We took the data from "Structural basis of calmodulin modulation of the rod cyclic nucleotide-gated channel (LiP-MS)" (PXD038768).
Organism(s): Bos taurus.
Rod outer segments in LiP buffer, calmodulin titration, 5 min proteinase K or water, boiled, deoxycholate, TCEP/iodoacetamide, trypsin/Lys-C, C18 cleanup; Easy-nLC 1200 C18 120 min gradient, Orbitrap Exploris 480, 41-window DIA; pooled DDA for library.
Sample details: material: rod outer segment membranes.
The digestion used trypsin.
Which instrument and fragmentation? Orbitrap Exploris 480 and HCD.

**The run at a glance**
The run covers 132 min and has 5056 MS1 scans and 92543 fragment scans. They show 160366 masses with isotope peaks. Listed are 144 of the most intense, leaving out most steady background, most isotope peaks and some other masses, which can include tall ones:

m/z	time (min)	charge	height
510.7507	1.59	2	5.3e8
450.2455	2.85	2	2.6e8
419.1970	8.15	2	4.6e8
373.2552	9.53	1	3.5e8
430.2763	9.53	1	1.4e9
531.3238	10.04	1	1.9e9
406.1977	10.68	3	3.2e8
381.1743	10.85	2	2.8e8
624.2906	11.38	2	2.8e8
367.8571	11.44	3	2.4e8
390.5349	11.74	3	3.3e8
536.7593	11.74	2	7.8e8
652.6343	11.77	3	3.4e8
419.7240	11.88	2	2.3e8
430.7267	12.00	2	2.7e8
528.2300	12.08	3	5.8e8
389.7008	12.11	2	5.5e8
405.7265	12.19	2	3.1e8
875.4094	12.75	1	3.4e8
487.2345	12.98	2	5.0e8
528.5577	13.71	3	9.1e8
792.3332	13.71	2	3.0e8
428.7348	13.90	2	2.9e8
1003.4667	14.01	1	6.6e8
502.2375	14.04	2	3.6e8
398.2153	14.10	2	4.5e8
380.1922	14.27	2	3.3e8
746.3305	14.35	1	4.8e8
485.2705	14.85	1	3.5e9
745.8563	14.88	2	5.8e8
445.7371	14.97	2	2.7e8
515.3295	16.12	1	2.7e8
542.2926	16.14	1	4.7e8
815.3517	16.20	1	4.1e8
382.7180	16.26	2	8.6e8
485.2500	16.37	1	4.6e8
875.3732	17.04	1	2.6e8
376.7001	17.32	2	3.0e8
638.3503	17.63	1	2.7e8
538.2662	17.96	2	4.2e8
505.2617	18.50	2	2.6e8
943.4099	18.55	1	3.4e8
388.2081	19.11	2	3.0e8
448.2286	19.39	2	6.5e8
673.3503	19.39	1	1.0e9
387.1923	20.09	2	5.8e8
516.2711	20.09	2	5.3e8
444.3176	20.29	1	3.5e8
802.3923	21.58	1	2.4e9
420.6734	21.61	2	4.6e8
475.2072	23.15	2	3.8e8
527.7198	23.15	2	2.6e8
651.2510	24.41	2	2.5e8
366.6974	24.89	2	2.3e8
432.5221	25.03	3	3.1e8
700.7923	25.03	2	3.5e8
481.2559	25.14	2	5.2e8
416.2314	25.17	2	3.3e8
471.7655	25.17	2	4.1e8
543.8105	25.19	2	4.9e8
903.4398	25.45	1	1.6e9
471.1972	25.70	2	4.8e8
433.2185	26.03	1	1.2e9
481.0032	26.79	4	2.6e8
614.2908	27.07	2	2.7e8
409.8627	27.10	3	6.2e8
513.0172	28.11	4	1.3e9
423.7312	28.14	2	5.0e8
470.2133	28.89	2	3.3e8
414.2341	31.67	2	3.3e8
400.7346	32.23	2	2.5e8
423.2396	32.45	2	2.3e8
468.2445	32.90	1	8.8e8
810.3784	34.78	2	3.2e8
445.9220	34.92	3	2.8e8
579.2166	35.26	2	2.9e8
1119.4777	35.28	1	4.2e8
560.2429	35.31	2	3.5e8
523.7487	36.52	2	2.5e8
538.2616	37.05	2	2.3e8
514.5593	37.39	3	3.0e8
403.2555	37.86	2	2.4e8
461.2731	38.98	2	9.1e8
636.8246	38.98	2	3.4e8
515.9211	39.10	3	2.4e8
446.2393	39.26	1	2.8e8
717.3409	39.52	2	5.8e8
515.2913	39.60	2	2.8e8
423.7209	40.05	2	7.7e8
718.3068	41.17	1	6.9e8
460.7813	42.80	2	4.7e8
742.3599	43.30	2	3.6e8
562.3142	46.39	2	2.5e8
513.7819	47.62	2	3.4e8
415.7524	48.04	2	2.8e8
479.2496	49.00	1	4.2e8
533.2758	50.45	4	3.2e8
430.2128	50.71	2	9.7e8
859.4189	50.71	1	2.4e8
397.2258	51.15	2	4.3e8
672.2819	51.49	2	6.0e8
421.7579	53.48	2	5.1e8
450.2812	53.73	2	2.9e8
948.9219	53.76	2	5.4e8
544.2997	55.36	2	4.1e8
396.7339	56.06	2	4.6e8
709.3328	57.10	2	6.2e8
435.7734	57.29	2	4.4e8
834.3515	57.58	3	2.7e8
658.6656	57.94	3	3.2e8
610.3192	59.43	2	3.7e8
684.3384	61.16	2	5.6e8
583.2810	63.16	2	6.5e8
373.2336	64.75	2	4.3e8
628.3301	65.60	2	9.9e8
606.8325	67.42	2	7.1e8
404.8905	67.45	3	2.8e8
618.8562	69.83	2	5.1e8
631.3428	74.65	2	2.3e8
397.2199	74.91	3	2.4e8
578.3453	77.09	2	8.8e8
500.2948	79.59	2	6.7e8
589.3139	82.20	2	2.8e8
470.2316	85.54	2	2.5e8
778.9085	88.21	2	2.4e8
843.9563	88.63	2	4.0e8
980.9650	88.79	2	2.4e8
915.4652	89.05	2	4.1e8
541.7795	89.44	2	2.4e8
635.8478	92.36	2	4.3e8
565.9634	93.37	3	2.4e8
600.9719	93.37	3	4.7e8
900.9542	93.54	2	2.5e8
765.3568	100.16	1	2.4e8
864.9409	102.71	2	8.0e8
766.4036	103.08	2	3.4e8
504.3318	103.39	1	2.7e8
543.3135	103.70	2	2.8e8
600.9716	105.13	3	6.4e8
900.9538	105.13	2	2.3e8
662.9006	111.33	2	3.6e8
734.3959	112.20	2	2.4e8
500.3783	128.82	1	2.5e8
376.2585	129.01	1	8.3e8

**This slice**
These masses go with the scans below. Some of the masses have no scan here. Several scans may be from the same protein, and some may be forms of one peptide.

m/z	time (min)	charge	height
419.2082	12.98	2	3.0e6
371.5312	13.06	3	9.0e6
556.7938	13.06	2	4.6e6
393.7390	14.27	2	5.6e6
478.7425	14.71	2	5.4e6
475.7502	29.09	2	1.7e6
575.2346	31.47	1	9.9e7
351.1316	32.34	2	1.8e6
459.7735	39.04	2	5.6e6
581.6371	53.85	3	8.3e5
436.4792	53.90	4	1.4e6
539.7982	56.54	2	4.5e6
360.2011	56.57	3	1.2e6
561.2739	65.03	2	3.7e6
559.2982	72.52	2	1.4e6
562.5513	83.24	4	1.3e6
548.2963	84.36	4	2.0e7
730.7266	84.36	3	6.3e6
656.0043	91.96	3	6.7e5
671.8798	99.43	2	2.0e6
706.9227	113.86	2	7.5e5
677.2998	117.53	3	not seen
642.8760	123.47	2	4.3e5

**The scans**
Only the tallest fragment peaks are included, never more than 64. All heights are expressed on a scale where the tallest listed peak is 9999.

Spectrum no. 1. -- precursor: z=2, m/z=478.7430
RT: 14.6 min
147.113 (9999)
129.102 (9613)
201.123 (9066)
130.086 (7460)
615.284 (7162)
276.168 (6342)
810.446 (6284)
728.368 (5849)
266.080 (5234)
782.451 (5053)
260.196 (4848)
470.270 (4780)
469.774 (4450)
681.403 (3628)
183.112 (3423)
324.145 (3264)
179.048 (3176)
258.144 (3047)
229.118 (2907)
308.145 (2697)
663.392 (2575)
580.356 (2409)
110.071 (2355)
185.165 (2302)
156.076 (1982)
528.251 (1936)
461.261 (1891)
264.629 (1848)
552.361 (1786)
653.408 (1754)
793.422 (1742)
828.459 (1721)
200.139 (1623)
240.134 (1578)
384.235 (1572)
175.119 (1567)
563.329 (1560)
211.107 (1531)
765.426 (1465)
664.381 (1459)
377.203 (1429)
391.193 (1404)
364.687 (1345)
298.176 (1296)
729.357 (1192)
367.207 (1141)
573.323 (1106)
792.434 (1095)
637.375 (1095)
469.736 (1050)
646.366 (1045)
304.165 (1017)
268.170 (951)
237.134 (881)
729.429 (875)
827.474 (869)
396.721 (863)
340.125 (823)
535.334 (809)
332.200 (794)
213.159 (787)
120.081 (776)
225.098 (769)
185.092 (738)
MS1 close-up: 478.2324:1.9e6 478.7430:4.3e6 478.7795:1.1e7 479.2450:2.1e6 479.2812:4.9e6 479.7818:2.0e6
Fragment annotation:
mz,ion
175.119,y1
276.168,y2
391.193,y3
528.251,y4
264.629,y4²⁺
615.284,y5
308.145,y5²⁺
728.368,y6
364.687,y6²⁺
229.118,b2
211.107,b2-H2O
201.123,a2
469.736,p-H2O²⁺
340.125,int. SHD
110.071,Imm-H
Candidates:
1) EVISHDTR [confident, 99%]

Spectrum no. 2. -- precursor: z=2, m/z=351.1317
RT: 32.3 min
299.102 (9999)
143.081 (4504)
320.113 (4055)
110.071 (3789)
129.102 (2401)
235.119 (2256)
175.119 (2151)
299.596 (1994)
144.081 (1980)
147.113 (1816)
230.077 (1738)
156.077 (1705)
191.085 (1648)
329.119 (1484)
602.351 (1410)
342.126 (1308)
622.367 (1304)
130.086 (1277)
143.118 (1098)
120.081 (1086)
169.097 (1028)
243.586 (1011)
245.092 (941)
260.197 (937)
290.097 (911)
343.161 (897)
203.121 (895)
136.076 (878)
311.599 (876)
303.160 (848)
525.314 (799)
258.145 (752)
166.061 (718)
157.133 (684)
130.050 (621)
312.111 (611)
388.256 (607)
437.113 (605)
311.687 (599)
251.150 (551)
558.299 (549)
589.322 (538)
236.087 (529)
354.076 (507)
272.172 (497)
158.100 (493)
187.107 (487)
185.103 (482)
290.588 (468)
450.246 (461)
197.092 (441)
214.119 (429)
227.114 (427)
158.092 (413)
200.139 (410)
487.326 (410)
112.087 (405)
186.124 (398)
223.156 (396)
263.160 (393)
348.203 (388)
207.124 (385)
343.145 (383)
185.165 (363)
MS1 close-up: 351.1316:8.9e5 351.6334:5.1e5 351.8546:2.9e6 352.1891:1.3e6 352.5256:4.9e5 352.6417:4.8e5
Fragment annotation: none made
Candidates: not identified

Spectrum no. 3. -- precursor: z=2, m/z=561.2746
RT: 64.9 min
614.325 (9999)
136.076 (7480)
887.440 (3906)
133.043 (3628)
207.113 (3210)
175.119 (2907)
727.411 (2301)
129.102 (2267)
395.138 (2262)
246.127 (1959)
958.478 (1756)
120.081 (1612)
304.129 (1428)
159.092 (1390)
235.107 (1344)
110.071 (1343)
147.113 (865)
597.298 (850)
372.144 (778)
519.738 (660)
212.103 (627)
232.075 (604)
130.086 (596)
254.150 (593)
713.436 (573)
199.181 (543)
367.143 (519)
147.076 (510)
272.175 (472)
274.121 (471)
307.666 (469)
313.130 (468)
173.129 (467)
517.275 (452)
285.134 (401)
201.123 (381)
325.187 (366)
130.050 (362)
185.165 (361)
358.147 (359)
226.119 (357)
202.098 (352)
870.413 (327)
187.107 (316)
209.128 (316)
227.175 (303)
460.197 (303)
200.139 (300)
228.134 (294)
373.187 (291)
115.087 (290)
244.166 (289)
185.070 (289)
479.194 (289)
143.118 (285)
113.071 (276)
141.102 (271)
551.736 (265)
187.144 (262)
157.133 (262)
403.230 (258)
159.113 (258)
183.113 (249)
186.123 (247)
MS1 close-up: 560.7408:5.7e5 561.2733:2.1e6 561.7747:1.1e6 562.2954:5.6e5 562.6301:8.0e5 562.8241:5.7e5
Fragment annotation:
mz,ion
175.119,y1
403.230,y3
517.275,y4
614.325,y5
307.666,y5²⁺
727.411,y6
887.440,y7
958.478,y8
235.107,b2
395.138,b3
597.298,y5-NH3
870.413,y7-NH3
207.113,a2
367.143,a3
200.139,int. NL-CO
212.103,int. PN
228.134,int. NL
232.075,int. AC[Carbamidomethyl]
246.127,int. C[Carbamidomethyl]L-CO
274.121,int. C[Carbamidomethyl]L
325.187,int. LPN
133.043,Imm-C(cam)
136.076,Imm-Y
Candidates:
1) YAC[Carbamidomethyl]LPNLDR [confident, 99%]

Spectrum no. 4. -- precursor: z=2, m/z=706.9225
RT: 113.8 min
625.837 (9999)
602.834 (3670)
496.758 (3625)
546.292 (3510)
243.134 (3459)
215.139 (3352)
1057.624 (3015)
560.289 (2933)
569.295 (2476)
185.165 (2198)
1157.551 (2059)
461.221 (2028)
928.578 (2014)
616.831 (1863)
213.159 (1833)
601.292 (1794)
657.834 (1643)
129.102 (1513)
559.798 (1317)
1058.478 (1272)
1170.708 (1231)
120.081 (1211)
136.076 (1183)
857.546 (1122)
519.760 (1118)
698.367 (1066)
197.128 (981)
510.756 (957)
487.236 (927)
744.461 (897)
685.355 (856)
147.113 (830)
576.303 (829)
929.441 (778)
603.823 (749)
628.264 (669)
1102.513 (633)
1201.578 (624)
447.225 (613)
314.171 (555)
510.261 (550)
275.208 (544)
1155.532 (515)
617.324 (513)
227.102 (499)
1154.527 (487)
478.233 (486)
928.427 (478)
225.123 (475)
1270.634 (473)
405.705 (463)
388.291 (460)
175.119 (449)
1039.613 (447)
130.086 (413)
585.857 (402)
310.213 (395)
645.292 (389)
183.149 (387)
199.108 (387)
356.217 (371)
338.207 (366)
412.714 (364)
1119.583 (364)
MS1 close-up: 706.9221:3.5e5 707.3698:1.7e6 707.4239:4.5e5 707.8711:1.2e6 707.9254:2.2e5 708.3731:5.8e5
Fragment annotation:
mz,ion
147.113,y1
275.208,y2
388.291,y3
744.461,y6
857.546,y7
928.578,y8
1057.624,y9
1170.708,y10
585.857,y10²⁺
243.134,b2
356.217,b3
129.102,y1-H2O
130.086,y1-NH3
1039.613,y9-H2O
225.123,b2-H2O
338.207,b3-H2O
215.139,a2
314.171,int. IEA
Candidates:
1) ELIEALQEVLKK [confident, 99%]

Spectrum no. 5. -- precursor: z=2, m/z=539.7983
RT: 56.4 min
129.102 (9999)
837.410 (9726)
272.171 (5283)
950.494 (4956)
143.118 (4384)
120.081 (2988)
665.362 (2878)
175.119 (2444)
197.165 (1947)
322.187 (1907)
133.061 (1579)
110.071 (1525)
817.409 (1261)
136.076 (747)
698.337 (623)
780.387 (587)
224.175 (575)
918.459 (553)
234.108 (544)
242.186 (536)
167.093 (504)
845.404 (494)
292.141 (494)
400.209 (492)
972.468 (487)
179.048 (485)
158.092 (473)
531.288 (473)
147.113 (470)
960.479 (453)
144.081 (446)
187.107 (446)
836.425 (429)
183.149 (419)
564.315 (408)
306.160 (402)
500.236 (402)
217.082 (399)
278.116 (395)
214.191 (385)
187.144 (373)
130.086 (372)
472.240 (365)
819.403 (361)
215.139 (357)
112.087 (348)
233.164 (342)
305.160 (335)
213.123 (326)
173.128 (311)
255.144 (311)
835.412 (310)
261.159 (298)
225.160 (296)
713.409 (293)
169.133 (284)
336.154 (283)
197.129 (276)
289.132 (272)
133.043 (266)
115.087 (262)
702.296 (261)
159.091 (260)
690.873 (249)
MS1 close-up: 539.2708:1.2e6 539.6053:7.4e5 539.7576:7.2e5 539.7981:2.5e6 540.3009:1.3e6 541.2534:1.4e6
Fragment annotation:
mz,ion
175.119,y1
322.187,y2
564.315,y4
665.362,y5
780.387,y6
837.410,y7
950.494,y8
242.186,b2
158.092,y1-NH3
305.160,y2-NH3
819.403,y7-H2O
224.175,b2-H2O
225.160,b2-NH3
214.191,a2
531.288,p-NH3²⁺
187.144,int. TI-CO
197.129,int. TI-H2O
215.139,int. TI
217.082,int. DT
112.087,Imm-R-NH3
120.081,Imm-F
Candidates:
1) KIGDTIEFR [confident, 99%]

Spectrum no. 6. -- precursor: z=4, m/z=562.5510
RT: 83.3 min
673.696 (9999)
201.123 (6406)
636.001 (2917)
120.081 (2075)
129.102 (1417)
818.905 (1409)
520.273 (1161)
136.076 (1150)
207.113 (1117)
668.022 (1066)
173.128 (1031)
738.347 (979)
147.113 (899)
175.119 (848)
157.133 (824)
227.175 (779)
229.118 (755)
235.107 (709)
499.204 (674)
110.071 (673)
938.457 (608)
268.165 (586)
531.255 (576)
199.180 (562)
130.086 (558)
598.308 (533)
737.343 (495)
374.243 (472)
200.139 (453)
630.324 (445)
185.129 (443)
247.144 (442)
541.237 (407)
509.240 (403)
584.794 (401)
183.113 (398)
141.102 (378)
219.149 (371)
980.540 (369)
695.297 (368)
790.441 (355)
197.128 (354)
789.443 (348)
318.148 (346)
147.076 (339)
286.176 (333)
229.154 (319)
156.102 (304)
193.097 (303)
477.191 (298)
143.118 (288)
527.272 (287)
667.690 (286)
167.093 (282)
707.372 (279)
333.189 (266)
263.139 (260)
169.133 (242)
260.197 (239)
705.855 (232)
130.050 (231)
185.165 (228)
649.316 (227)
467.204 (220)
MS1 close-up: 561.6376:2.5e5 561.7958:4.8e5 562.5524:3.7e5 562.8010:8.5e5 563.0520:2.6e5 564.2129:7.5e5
Fragment annotation:
mz,ion
175.119,y1
333.189,y3
527.272,y4
520.273,y8²⁺
584.794,y9²⁺
649.316,y10²⁺
705.855,y11²⁺
818.905,y13²⁺
598.308,y14³⁺
636.001,y15³⁺
673.696,y16³⁺
229.118,b2
668.022,b16³⁺
201.123,a2
199.180,int. IL-CO
227.175,int. IL
110.071,Imm-H
Candidates:
1) DILLRPELEELRNEH[Carbamidomethyl]SAR [fairly confident, 85%]

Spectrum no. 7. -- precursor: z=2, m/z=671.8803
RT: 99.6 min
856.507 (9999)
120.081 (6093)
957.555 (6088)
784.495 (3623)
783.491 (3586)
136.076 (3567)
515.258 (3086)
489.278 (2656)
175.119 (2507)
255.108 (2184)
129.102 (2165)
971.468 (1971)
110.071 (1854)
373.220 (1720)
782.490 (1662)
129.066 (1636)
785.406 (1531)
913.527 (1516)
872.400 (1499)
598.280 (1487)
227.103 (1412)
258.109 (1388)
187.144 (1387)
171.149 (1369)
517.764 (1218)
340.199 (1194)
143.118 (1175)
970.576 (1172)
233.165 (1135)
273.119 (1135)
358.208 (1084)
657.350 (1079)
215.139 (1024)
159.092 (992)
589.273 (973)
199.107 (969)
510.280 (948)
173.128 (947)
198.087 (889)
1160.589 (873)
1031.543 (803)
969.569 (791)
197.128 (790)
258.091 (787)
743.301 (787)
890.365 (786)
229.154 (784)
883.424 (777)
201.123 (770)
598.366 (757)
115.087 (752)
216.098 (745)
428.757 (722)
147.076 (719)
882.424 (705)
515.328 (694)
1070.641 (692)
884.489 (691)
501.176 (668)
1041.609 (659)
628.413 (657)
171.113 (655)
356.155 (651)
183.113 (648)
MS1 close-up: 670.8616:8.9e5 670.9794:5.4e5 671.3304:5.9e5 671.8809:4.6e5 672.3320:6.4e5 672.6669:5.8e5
Fragment annotation:
mz,ion
175.119,y1
515.328,y4
628.413,y5
856.507,y7
428.757,y7²⁺
957.555,y8
1070.641,y9
216.098,b3
273.119,b4
198.087,b3-H2O
255.108,b4-H2O
Candidates:
1) GGTGITPMLQVIR [confident, 99%]

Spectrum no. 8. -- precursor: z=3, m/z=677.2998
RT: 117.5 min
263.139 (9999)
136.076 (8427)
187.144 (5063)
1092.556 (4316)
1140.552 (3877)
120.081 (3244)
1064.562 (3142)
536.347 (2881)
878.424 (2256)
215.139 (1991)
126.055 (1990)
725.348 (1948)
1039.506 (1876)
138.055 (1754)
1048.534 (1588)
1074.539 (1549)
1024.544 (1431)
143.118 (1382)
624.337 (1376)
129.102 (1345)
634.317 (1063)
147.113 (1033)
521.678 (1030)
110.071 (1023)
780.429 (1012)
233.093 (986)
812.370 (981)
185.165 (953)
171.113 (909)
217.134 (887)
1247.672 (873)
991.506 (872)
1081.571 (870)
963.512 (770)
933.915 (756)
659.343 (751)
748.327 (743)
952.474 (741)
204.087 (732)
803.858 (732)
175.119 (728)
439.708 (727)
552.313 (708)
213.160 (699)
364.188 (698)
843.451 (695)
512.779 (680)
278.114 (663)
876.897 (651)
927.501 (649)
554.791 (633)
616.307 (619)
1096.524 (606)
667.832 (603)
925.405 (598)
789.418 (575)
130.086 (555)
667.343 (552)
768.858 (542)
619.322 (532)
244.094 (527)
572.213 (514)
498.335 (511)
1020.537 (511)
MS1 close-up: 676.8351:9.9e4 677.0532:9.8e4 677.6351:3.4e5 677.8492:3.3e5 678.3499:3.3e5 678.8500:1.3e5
Fragment annotation: none made
Candidates: unknown

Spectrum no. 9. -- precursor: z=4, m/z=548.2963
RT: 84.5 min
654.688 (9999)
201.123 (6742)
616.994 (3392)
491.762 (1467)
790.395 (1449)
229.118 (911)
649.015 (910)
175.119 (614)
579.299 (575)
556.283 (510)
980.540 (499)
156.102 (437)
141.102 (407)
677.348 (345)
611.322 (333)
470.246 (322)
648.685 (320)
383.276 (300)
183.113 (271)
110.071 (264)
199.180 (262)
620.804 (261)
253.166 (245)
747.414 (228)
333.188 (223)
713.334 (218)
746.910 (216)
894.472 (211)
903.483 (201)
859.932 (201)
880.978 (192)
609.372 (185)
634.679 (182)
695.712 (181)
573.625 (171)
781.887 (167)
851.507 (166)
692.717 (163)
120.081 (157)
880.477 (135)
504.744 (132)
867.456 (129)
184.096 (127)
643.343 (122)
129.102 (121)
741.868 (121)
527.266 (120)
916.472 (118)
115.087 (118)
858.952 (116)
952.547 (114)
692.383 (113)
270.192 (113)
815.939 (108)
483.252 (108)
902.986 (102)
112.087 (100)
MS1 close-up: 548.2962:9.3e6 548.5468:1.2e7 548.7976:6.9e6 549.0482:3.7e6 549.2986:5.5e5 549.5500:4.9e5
Against scan 6, this peptide measures about 57.02 Da lighter. The peaks in common include that scan's b2, y1 and y3. Moved by the same mass, divided by the ion's charge: that scan's b16³⁺ to 649.015, y4 to 470.246, y8²⁺ to 491.762, y9²⁺ to 556.283, y10²⁺ to 620.804.
Fragment annotation:
mz,ion
175.119,y1
333.188,y3
470.246,y4
713.334,y6
491.762,y8²⁺
556.283,y9²⁺
620.804,y10²⁺
677.348,y11²⁺
741.868,y12²⁺
790.395,y13²⁺
527.266,y13³⁺
579.299,y14³⁺
616.994,y15³⁺
654.688,y16³⁺
692.383,y17³⁺
229.118,b2
649.015,b16³⁺
483.252,y8-NH3²⁺
781.887,y13-NH3²⁺
859.932,y14-NH3²⁺
916.472,y15-NH3²⁺
201.123,a2
270.192,int. LR
383.276,int. LLR
110.071,Imm-H
112.087,Imm-R-NH3
692.717,y17³⁺ isotope
Candidates:
1) DILLRPELEELRNEHSAR [confident, 99%]

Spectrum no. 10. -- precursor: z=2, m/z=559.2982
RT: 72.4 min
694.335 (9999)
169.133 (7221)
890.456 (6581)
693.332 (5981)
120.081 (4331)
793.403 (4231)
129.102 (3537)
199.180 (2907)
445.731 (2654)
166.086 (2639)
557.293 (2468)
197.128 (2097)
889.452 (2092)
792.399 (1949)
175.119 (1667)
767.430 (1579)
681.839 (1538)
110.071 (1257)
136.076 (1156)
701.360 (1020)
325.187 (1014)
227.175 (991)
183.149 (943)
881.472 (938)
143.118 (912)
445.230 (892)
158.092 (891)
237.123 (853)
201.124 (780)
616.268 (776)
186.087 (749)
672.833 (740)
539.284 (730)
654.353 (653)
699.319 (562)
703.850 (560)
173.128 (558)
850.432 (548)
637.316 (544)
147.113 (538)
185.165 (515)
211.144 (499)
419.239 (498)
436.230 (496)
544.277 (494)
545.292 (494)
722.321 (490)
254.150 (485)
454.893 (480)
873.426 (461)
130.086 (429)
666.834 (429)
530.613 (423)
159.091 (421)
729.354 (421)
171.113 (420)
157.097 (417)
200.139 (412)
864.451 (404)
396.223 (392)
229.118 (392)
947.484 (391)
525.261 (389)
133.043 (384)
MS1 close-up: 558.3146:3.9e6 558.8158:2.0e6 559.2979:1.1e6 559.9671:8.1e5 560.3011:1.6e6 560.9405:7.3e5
Fragment annotation:
mz,ion
166.086,y1
237.123,y2
200.139,b2
557.293,b5
767.430,b7
881.472,b8
544.277,y5-NH3
539.284,b5-H2O
637.316,b6-NH3
864.451,b8-NH3
120.081,Imm-F
Candidates:
1) KAVEEPLNAF [fairly confident, 90%]

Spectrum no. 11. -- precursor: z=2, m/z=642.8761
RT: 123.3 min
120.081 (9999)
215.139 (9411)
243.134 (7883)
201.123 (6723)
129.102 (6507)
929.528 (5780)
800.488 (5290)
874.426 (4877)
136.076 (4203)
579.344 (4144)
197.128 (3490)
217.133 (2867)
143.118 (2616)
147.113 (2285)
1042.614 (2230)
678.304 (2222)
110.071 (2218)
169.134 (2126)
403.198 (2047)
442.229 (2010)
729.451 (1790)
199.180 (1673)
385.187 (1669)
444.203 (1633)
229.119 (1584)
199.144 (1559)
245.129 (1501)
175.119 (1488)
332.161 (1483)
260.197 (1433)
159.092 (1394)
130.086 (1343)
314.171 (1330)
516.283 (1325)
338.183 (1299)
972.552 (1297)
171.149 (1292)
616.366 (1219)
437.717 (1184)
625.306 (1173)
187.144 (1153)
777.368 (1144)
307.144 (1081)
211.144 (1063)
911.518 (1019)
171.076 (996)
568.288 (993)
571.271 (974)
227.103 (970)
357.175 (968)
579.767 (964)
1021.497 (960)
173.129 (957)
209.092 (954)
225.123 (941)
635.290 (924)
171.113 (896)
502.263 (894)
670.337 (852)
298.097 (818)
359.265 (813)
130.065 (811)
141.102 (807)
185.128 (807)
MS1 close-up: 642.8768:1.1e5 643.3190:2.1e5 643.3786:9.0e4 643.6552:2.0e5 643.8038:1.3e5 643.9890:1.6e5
Against scan 4, this peptide measures about 128.09 Da lighter. The peaks in common include scan 4's b2 and y1. Shifted by that mass: that scan's y3 to 260.197 (y2 here), y6 to 616.366 (y5 here), y7 to 729.451 (y6 here), y8 to 800.488 (y7 here), y9 to 929.528 (y8 here).
Fragment annotation:
mz,ion
147.113,y1
260.197,y2
359.265,y3
616.366,y5
729.451,y6
800.488,y7
929.528,y8
1042.614,y9
243.134,b2
129.102,y1-H2O
130.086,y1-NH3
911.518,y8-H2O
225.123,b2-H2O
215.139,a2
314.171,int. IEA
357.175,int. QEV
442.229,int. EALQ
Candidates:
1) ELIEALQEVLK [confident, 99%]

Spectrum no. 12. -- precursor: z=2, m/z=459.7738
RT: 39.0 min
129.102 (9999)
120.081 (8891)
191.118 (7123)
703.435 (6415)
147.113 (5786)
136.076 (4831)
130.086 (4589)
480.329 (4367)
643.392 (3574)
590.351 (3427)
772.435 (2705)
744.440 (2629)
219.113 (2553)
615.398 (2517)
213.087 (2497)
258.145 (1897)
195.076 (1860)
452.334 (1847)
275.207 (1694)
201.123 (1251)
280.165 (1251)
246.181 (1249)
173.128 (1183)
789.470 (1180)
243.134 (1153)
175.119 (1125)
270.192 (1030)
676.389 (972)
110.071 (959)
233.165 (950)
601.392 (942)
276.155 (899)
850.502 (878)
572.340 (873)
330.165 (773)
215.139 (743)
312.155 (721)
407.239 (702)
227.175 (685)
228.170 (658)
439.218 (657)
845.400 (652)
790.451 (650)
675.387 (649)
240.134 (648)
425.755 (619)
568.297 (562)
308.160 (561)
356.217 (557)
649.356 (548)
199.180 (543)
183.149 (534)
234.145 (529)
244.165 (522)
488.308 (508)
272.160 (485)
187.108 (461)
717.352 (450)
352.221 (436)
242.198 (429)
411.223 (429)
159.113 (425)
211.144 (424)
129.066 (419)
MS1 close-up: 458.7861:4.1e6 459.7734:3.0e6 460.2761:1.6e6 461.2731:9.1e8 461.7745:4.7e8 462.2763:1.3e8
Fragment annotation:
mz,ion
147.113,y1
276.155,y2
439.218,y3
649.356,y5
270.192,b2
480.329,b4
643.392,b5
772.435,b6
129.102,y1-H2O
130.086,y1-NH3
258.145,y2-H2O
242.198,a2
452.334,a4
615.398,a5
744.440,a6
136.076,Imm-Y
Candidates:
1) RIPIYEK [fairly confident, 85%]

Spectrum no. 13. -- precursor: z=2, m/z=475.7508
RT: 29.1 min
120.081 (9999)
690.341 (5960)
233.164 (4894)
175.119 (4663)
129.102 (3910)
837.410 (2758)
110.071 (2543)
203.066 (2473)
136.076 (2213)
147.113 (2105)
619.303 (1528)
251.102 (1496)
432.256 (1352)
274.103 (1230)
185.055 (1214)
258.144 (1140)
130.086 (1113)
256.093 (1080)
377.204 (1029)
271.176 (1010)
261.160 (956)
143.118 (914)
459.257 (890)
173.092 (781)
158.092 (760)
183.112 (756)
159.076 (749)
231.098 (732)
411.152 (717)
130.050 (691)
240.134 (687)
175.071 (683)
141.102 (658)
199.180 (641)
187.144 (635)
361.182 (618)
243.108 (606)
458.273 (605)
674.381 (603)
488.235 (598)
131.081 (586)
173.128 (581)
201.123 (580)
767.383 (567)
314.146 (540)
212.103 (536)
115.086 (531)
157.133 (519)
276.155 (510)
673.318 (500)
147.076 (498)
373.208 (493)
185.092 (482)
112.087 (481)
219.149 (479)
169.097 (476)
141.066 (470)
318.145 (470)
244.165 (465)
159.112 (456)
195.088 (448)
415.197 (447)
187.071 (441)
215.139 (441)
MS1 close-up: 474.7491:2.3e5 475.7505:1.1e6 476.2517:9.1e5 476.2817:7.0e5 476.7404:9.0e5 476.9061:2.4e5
Fragment annotation:
mz,ion
147.113,y1
276.155,y2
377.204,y3
619.303,y5
690.341,y6
837.410,y7
261.160,b2
129.102,y1-H2O
130.086,y1-NH3
258.144,y2-H2O
488.235,y4-NH3
673.318,y6-NH3
233.164,a2
231.098,int. TE
243.108,int. NQ
314.146,int. ANQ
415.197,int. ANQT
120.081,Imm-F
Candidates:
1) LFANQTEK [confident, 99%]

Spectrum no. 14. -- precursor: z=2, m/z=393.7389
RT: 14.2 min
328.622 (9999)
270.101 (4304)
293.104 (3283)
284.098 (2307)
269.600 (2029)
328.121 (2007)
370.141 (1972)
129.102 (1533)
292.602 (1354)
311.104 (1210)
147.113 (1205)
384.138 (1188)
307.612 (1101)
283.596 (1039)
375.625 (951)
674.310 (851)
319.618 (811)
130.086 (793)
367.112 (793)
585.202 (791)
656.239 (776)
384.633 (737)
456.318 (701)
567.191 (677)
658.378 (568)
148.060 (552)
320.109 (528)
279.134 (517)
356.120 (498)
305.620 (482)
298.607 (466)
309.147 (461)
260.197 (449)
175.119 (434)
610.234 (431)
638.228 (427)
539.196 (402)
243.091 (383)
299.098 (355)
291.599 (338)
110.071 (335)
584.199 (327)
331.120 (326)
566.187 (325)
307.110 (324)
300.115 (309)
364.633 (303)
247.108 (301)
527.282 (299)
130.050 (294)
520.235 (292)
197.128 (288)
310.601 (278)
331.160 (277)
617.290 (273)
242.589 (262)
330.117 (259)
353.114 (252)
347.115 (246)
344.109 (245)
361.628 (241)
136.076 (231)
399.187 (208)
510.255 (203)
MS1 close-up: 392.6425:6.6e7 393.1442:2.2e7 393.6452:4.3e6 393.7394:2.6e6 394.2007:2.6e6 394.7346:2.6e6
Fragment annotation:
mz,ion
147.113,y1
260.197,y2
456.318,y4
658.378,y6
331.160,b3
527.282,b5
129.102,y1-H2O
130.086,y1-NH3
510.255,b5-NH3
Candidates:
1) KSDPVIK [fairly confident, 90%]

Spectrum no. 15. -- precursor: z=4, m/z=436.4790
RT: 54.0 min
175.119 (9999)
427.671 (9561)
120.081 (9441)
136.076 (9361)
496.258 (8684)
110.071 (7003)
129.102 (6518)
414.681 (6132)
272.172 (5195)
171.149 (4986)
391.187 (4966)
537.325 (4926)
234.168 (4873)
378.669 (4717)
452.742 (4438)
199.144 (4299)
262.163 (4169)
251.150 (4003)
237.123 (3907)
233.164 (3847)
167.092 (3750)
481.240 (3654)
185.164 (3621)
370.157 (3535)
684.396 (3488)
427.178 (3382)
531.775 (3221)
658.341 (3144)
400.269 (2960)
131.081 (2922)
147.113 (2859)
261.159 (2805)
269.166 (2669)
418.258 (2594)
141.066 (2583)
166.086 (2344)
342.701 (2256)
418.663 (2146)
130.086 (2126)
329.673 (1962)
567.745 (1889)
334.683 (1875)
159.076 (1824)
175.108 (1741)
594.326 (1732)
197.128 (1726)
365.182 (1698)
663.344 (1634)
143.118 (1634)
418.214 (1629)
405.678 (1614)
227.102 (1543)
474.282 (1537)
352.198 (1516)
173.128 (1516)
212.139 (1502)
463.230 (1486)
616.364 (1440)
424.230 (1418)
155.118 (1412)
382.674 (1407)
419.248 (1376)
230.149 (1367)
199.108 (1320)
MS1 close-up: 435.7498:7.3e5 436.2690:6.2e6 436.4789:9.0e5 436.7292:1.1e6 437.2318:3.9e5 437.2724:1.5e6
Fragment annotation:
mz,ion
175.119,y1
272.172,y2
400.269,y3
537.325,y4
269.166,y4²⁺
684.396,y5
342.701,y5²⁺
424.230,y6²⁺
452.742,y7²⁺
496.258,y8²⁺
531.775,y9²⁺
251.150,b2
352.198,b3
481.240,b4
594.326,b5
463.230,b4-H2O
663.344,b6-H2O
131.081,int. SA-CO
141.066,int. SA-H2O
159.076,int. SA
110.071,Imm-H
120.081,Imm-F
136.076,Imm-Y
Candidates:
1) LHTELSASGYFHKPR [confident, 99%]

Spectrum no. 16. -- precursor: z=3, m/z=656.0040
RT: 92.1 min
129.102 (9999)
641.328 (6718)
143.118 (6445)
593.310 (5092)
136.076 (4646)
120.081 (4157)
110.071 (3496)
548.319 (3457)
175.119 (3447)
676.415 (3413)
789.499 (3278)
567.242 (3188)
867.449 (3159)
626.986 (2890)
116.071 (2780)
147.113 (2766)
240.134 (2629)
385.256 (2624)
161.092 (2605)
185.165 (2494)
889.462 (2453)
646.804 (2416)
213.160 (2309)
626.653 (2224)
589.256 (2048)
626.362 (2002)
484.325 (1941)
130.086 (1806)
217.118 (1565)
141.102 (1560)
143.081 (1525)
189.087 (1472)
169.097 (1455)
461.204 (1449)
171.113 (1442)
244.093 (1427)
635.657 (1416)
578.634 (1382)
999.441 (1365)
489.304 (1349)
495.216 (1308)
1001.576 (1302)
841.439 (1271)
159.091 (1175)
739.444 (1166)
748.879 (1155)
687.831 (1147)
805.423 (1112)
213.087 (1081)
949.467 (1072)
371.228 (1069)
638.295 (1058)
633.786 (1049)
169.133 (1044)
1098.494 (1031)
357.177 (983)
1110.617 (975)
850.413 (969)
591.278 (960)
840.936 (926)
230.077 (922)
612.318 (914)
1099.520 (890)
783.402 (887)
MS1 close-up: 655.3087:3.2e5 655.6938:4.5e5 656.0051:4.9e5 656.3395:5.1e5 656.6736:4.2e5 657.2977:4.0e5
Fragment annotation:
mz,ion
175.119,y1
385.256,y3
548.319,y4
676.415,y5
789.499,y6
1001.576,y8
748.879,y12²⁺
805.423,y13²⁺
840.936,y14²⁺
889.462,y15²⁺
593.310,y15³⁺
189.087,b2
357.177,b4
161.092,a2
495.216,int. ITLE[Cation:Ca]
136.076,Imm-Y
841.439,y14²⁺ isotope
Candidates:
1) STPAITLENPDIKYPLR and a calcium ion in place of two protons (+37.947 Da), position not fixed by the fragments [fairly confident, 90%]

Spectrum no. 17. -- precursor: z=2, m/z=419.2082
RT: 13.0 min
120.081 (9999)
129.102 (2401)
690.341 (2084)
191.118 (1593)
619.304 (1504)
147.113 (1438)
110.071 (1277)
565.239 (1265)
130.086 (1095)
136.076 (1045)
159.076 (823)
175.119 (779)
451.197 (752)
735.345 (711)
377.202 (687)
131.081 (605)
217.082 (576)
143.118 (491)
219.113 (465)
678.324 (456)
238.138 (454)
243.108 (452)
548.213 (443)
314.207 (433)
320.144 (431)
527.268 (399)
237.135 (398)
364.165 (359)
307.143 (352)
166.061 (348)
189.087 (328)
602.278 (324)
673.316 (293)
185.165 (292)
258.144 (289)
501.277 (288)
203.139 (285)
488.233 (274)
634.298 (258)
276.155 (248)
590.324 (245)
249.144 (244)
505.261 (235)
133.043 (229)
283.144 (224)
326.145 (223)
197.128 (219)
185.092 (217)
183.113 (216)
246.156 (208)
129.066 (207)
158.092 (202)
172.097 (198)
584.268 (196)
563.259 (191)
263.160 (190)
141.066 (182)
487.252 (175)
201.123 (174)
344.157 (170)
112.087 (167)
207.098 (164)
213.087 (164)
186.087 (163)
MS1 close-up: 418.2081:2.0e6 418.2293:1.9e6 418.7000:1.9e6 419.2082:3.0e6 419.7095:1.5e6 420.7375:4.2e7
Relative to scan 13, the neutral mass is about 113.09 Da lighter. Shared peaks include scan 13's y1, y2, y3, y5 and y6.
Fragment annotation:
mz,ion
147.113,y1
276.155,y2
377.202,y3
505.261,y4
619.304,y5
690.341,y6
219.113,b2
129.102,y1-H2O
130.086,y1-NH3
258.144,y2-H2O
487.252,y4-H2O
488.233,y4-NH3
602.278,y5-NH3
673.316,y6-NH3
191.118,a2
158.092,int. AN-CO
186.087,int. AN
243.108,int. NQ
326.145,int. NQT-H2O
344.157,int. NQT
120.081,Imm-F
Candidates:
1) FANQTEK [confident, 99%]

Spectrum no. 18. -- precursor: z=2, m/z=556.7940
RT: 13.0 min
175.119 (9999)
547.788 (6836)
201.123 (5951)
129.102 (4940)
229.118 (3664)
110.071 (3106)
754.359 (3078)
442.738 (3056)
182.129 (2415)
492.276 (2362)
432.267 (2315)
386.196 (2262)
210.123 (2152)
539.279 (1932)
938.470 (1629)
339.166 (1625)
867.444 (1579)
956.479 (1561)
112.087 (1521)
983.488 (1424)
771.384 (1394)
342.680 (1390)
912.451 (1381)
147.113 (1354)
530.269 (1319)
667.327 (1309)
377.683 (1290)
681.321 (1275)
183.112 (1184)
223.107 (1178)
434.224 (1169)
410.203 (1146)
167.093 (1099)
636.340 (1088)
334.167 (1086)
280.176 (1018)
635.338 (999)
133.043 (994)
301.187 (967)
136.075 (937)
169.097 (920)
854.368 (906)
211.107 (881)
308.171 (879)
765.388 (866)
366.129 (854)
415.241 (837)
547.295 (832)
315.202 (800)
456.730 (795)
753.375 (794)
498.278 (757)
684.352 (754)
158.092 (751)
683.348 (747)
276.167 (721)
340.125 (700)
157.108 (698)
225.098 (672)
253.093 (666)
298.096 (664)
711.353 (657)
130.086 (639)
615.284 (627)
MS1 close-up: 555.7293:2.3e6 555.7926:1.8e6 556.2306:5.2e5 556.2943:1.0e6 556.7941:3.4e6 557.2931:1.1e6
Compared with scan 1, the neutral mass is about 156.10 Da heavier. The peaks in common include that scan's b2 and y1. Moved by the same mass, divided by the ion's charge: scan 1's y2 to 432.267 (y3 here), y3 to 547.295 (y4 here), y4 to 684.352 (y5 here), y4²⁺ to 342.680 (y5²⁺ here), y5 to 771.384 (y6 here).
Fragment annotation:
mz,ion
175.119,y1
432.267,y3
547.295,y4
684.352,y5
342.680,y5²⁺
771.384,y6
386.196,y6²⁺
442.738,y7²⁺
492.276,y8²⁺
229.118,b2
681.321,b6
938.470,b8
157.108,y1-H2O
158.092,y1-NH3
415.241,y3-NH3
530.269,y4-NH3
667.327,y5-NH3
334.167,y5-NH3²⁺
753.375,y6-H2O
754.359,y6-NH3
377.683,y6-NH3²⁺
867.444,y7-NH3
434.224,y7-NH3²⁺
211.107,b2-H2O
201.123,a2
547.788,p-H2O²⁺
225.098,int. SH
253.093,int. HD
340.125,int. SHD
110.071,Imm-H
112.087,Imm-R-NH3
Candidates:
1) EVISHDTRR [confident, 99%]

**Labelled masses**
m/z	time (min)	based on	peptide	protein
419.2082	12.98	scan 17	FANQTEK	CYB5R3 (or a close relative)
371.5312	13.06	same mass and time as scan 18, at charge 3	EVISHDTRR	CYB5R3
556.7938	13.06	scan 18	EVISHDTRR	CYB5R3
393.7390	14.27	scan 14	KSDPVIK	CYB5R3
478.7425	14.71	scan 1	EVISHDTR	CYB5R3
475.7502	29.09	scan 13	LFANQTEK	CYB5R3 (or a close relative)
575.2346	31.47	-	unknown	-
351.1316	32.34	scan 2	unknown	-
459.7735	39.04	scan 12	RIPIYEK	CARTPT
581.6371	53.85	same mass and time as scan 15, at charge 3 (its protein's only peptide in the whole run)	LHTELSASGYFHKPR	GPR37L1 (rests on one peptide)
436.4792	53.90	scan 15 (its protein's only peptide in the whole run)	LHTELSASGYFHKPR	GPR37L1 (rests on one peptide)
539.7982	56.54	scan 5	KIGDTIEFR	CYB5R3
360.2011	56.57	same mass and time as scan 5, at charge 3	KIGDTIEFR	CYB5R3
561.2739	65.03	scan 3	YAC[Carbamidomethyl]LPNLDR	CYB5R3
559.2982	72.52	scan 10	KAVEEPLNAF	CD47
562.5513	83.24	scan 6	DILLRPELEELRNEH[Carbamidomethyl]SAR	CYB5R3
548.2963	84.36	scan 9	DILLRPELEELRNEHSAR	CYB5R3
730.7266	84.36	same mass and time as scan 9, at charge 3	DILLRPELEELRNEHSAR	CYB5R3
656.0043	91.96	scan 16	STPAITLENPDIKYPLR, carrying a calcium ion in place of two protons (+37.947 Da) at an undetermined site	CYB5R3
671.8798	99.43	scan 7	GGTGITPMLQVIR	CYB5R3
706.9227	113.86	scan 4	ELIEALQEVLKK	CARTPT
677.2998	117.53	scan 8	unknown	-
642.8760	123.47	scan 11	ELIEALQEVLK	CARTPT

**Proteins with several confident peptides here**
- Scans 1, 3, 5, 6, 7, 9, 13, 14, 16, 17 and 18: 10 peptides of NADH-cytochrome b5 reductase 3 (CYB5R3, P07514). These scans cover residues 30-46, 51-59, 135-143, 164-170, 180-192, 207-232 and 282-290 of its 301 residues. 2 of the peptides could also come from a close relative.
- Scans 4, 11 and 12: 3 peptides of Cocaine- and amphetamine-regulated transcript protein (CARTPT, Q68RJ9). These scans cover residues 52-63 and 68-74 of its 116 residues.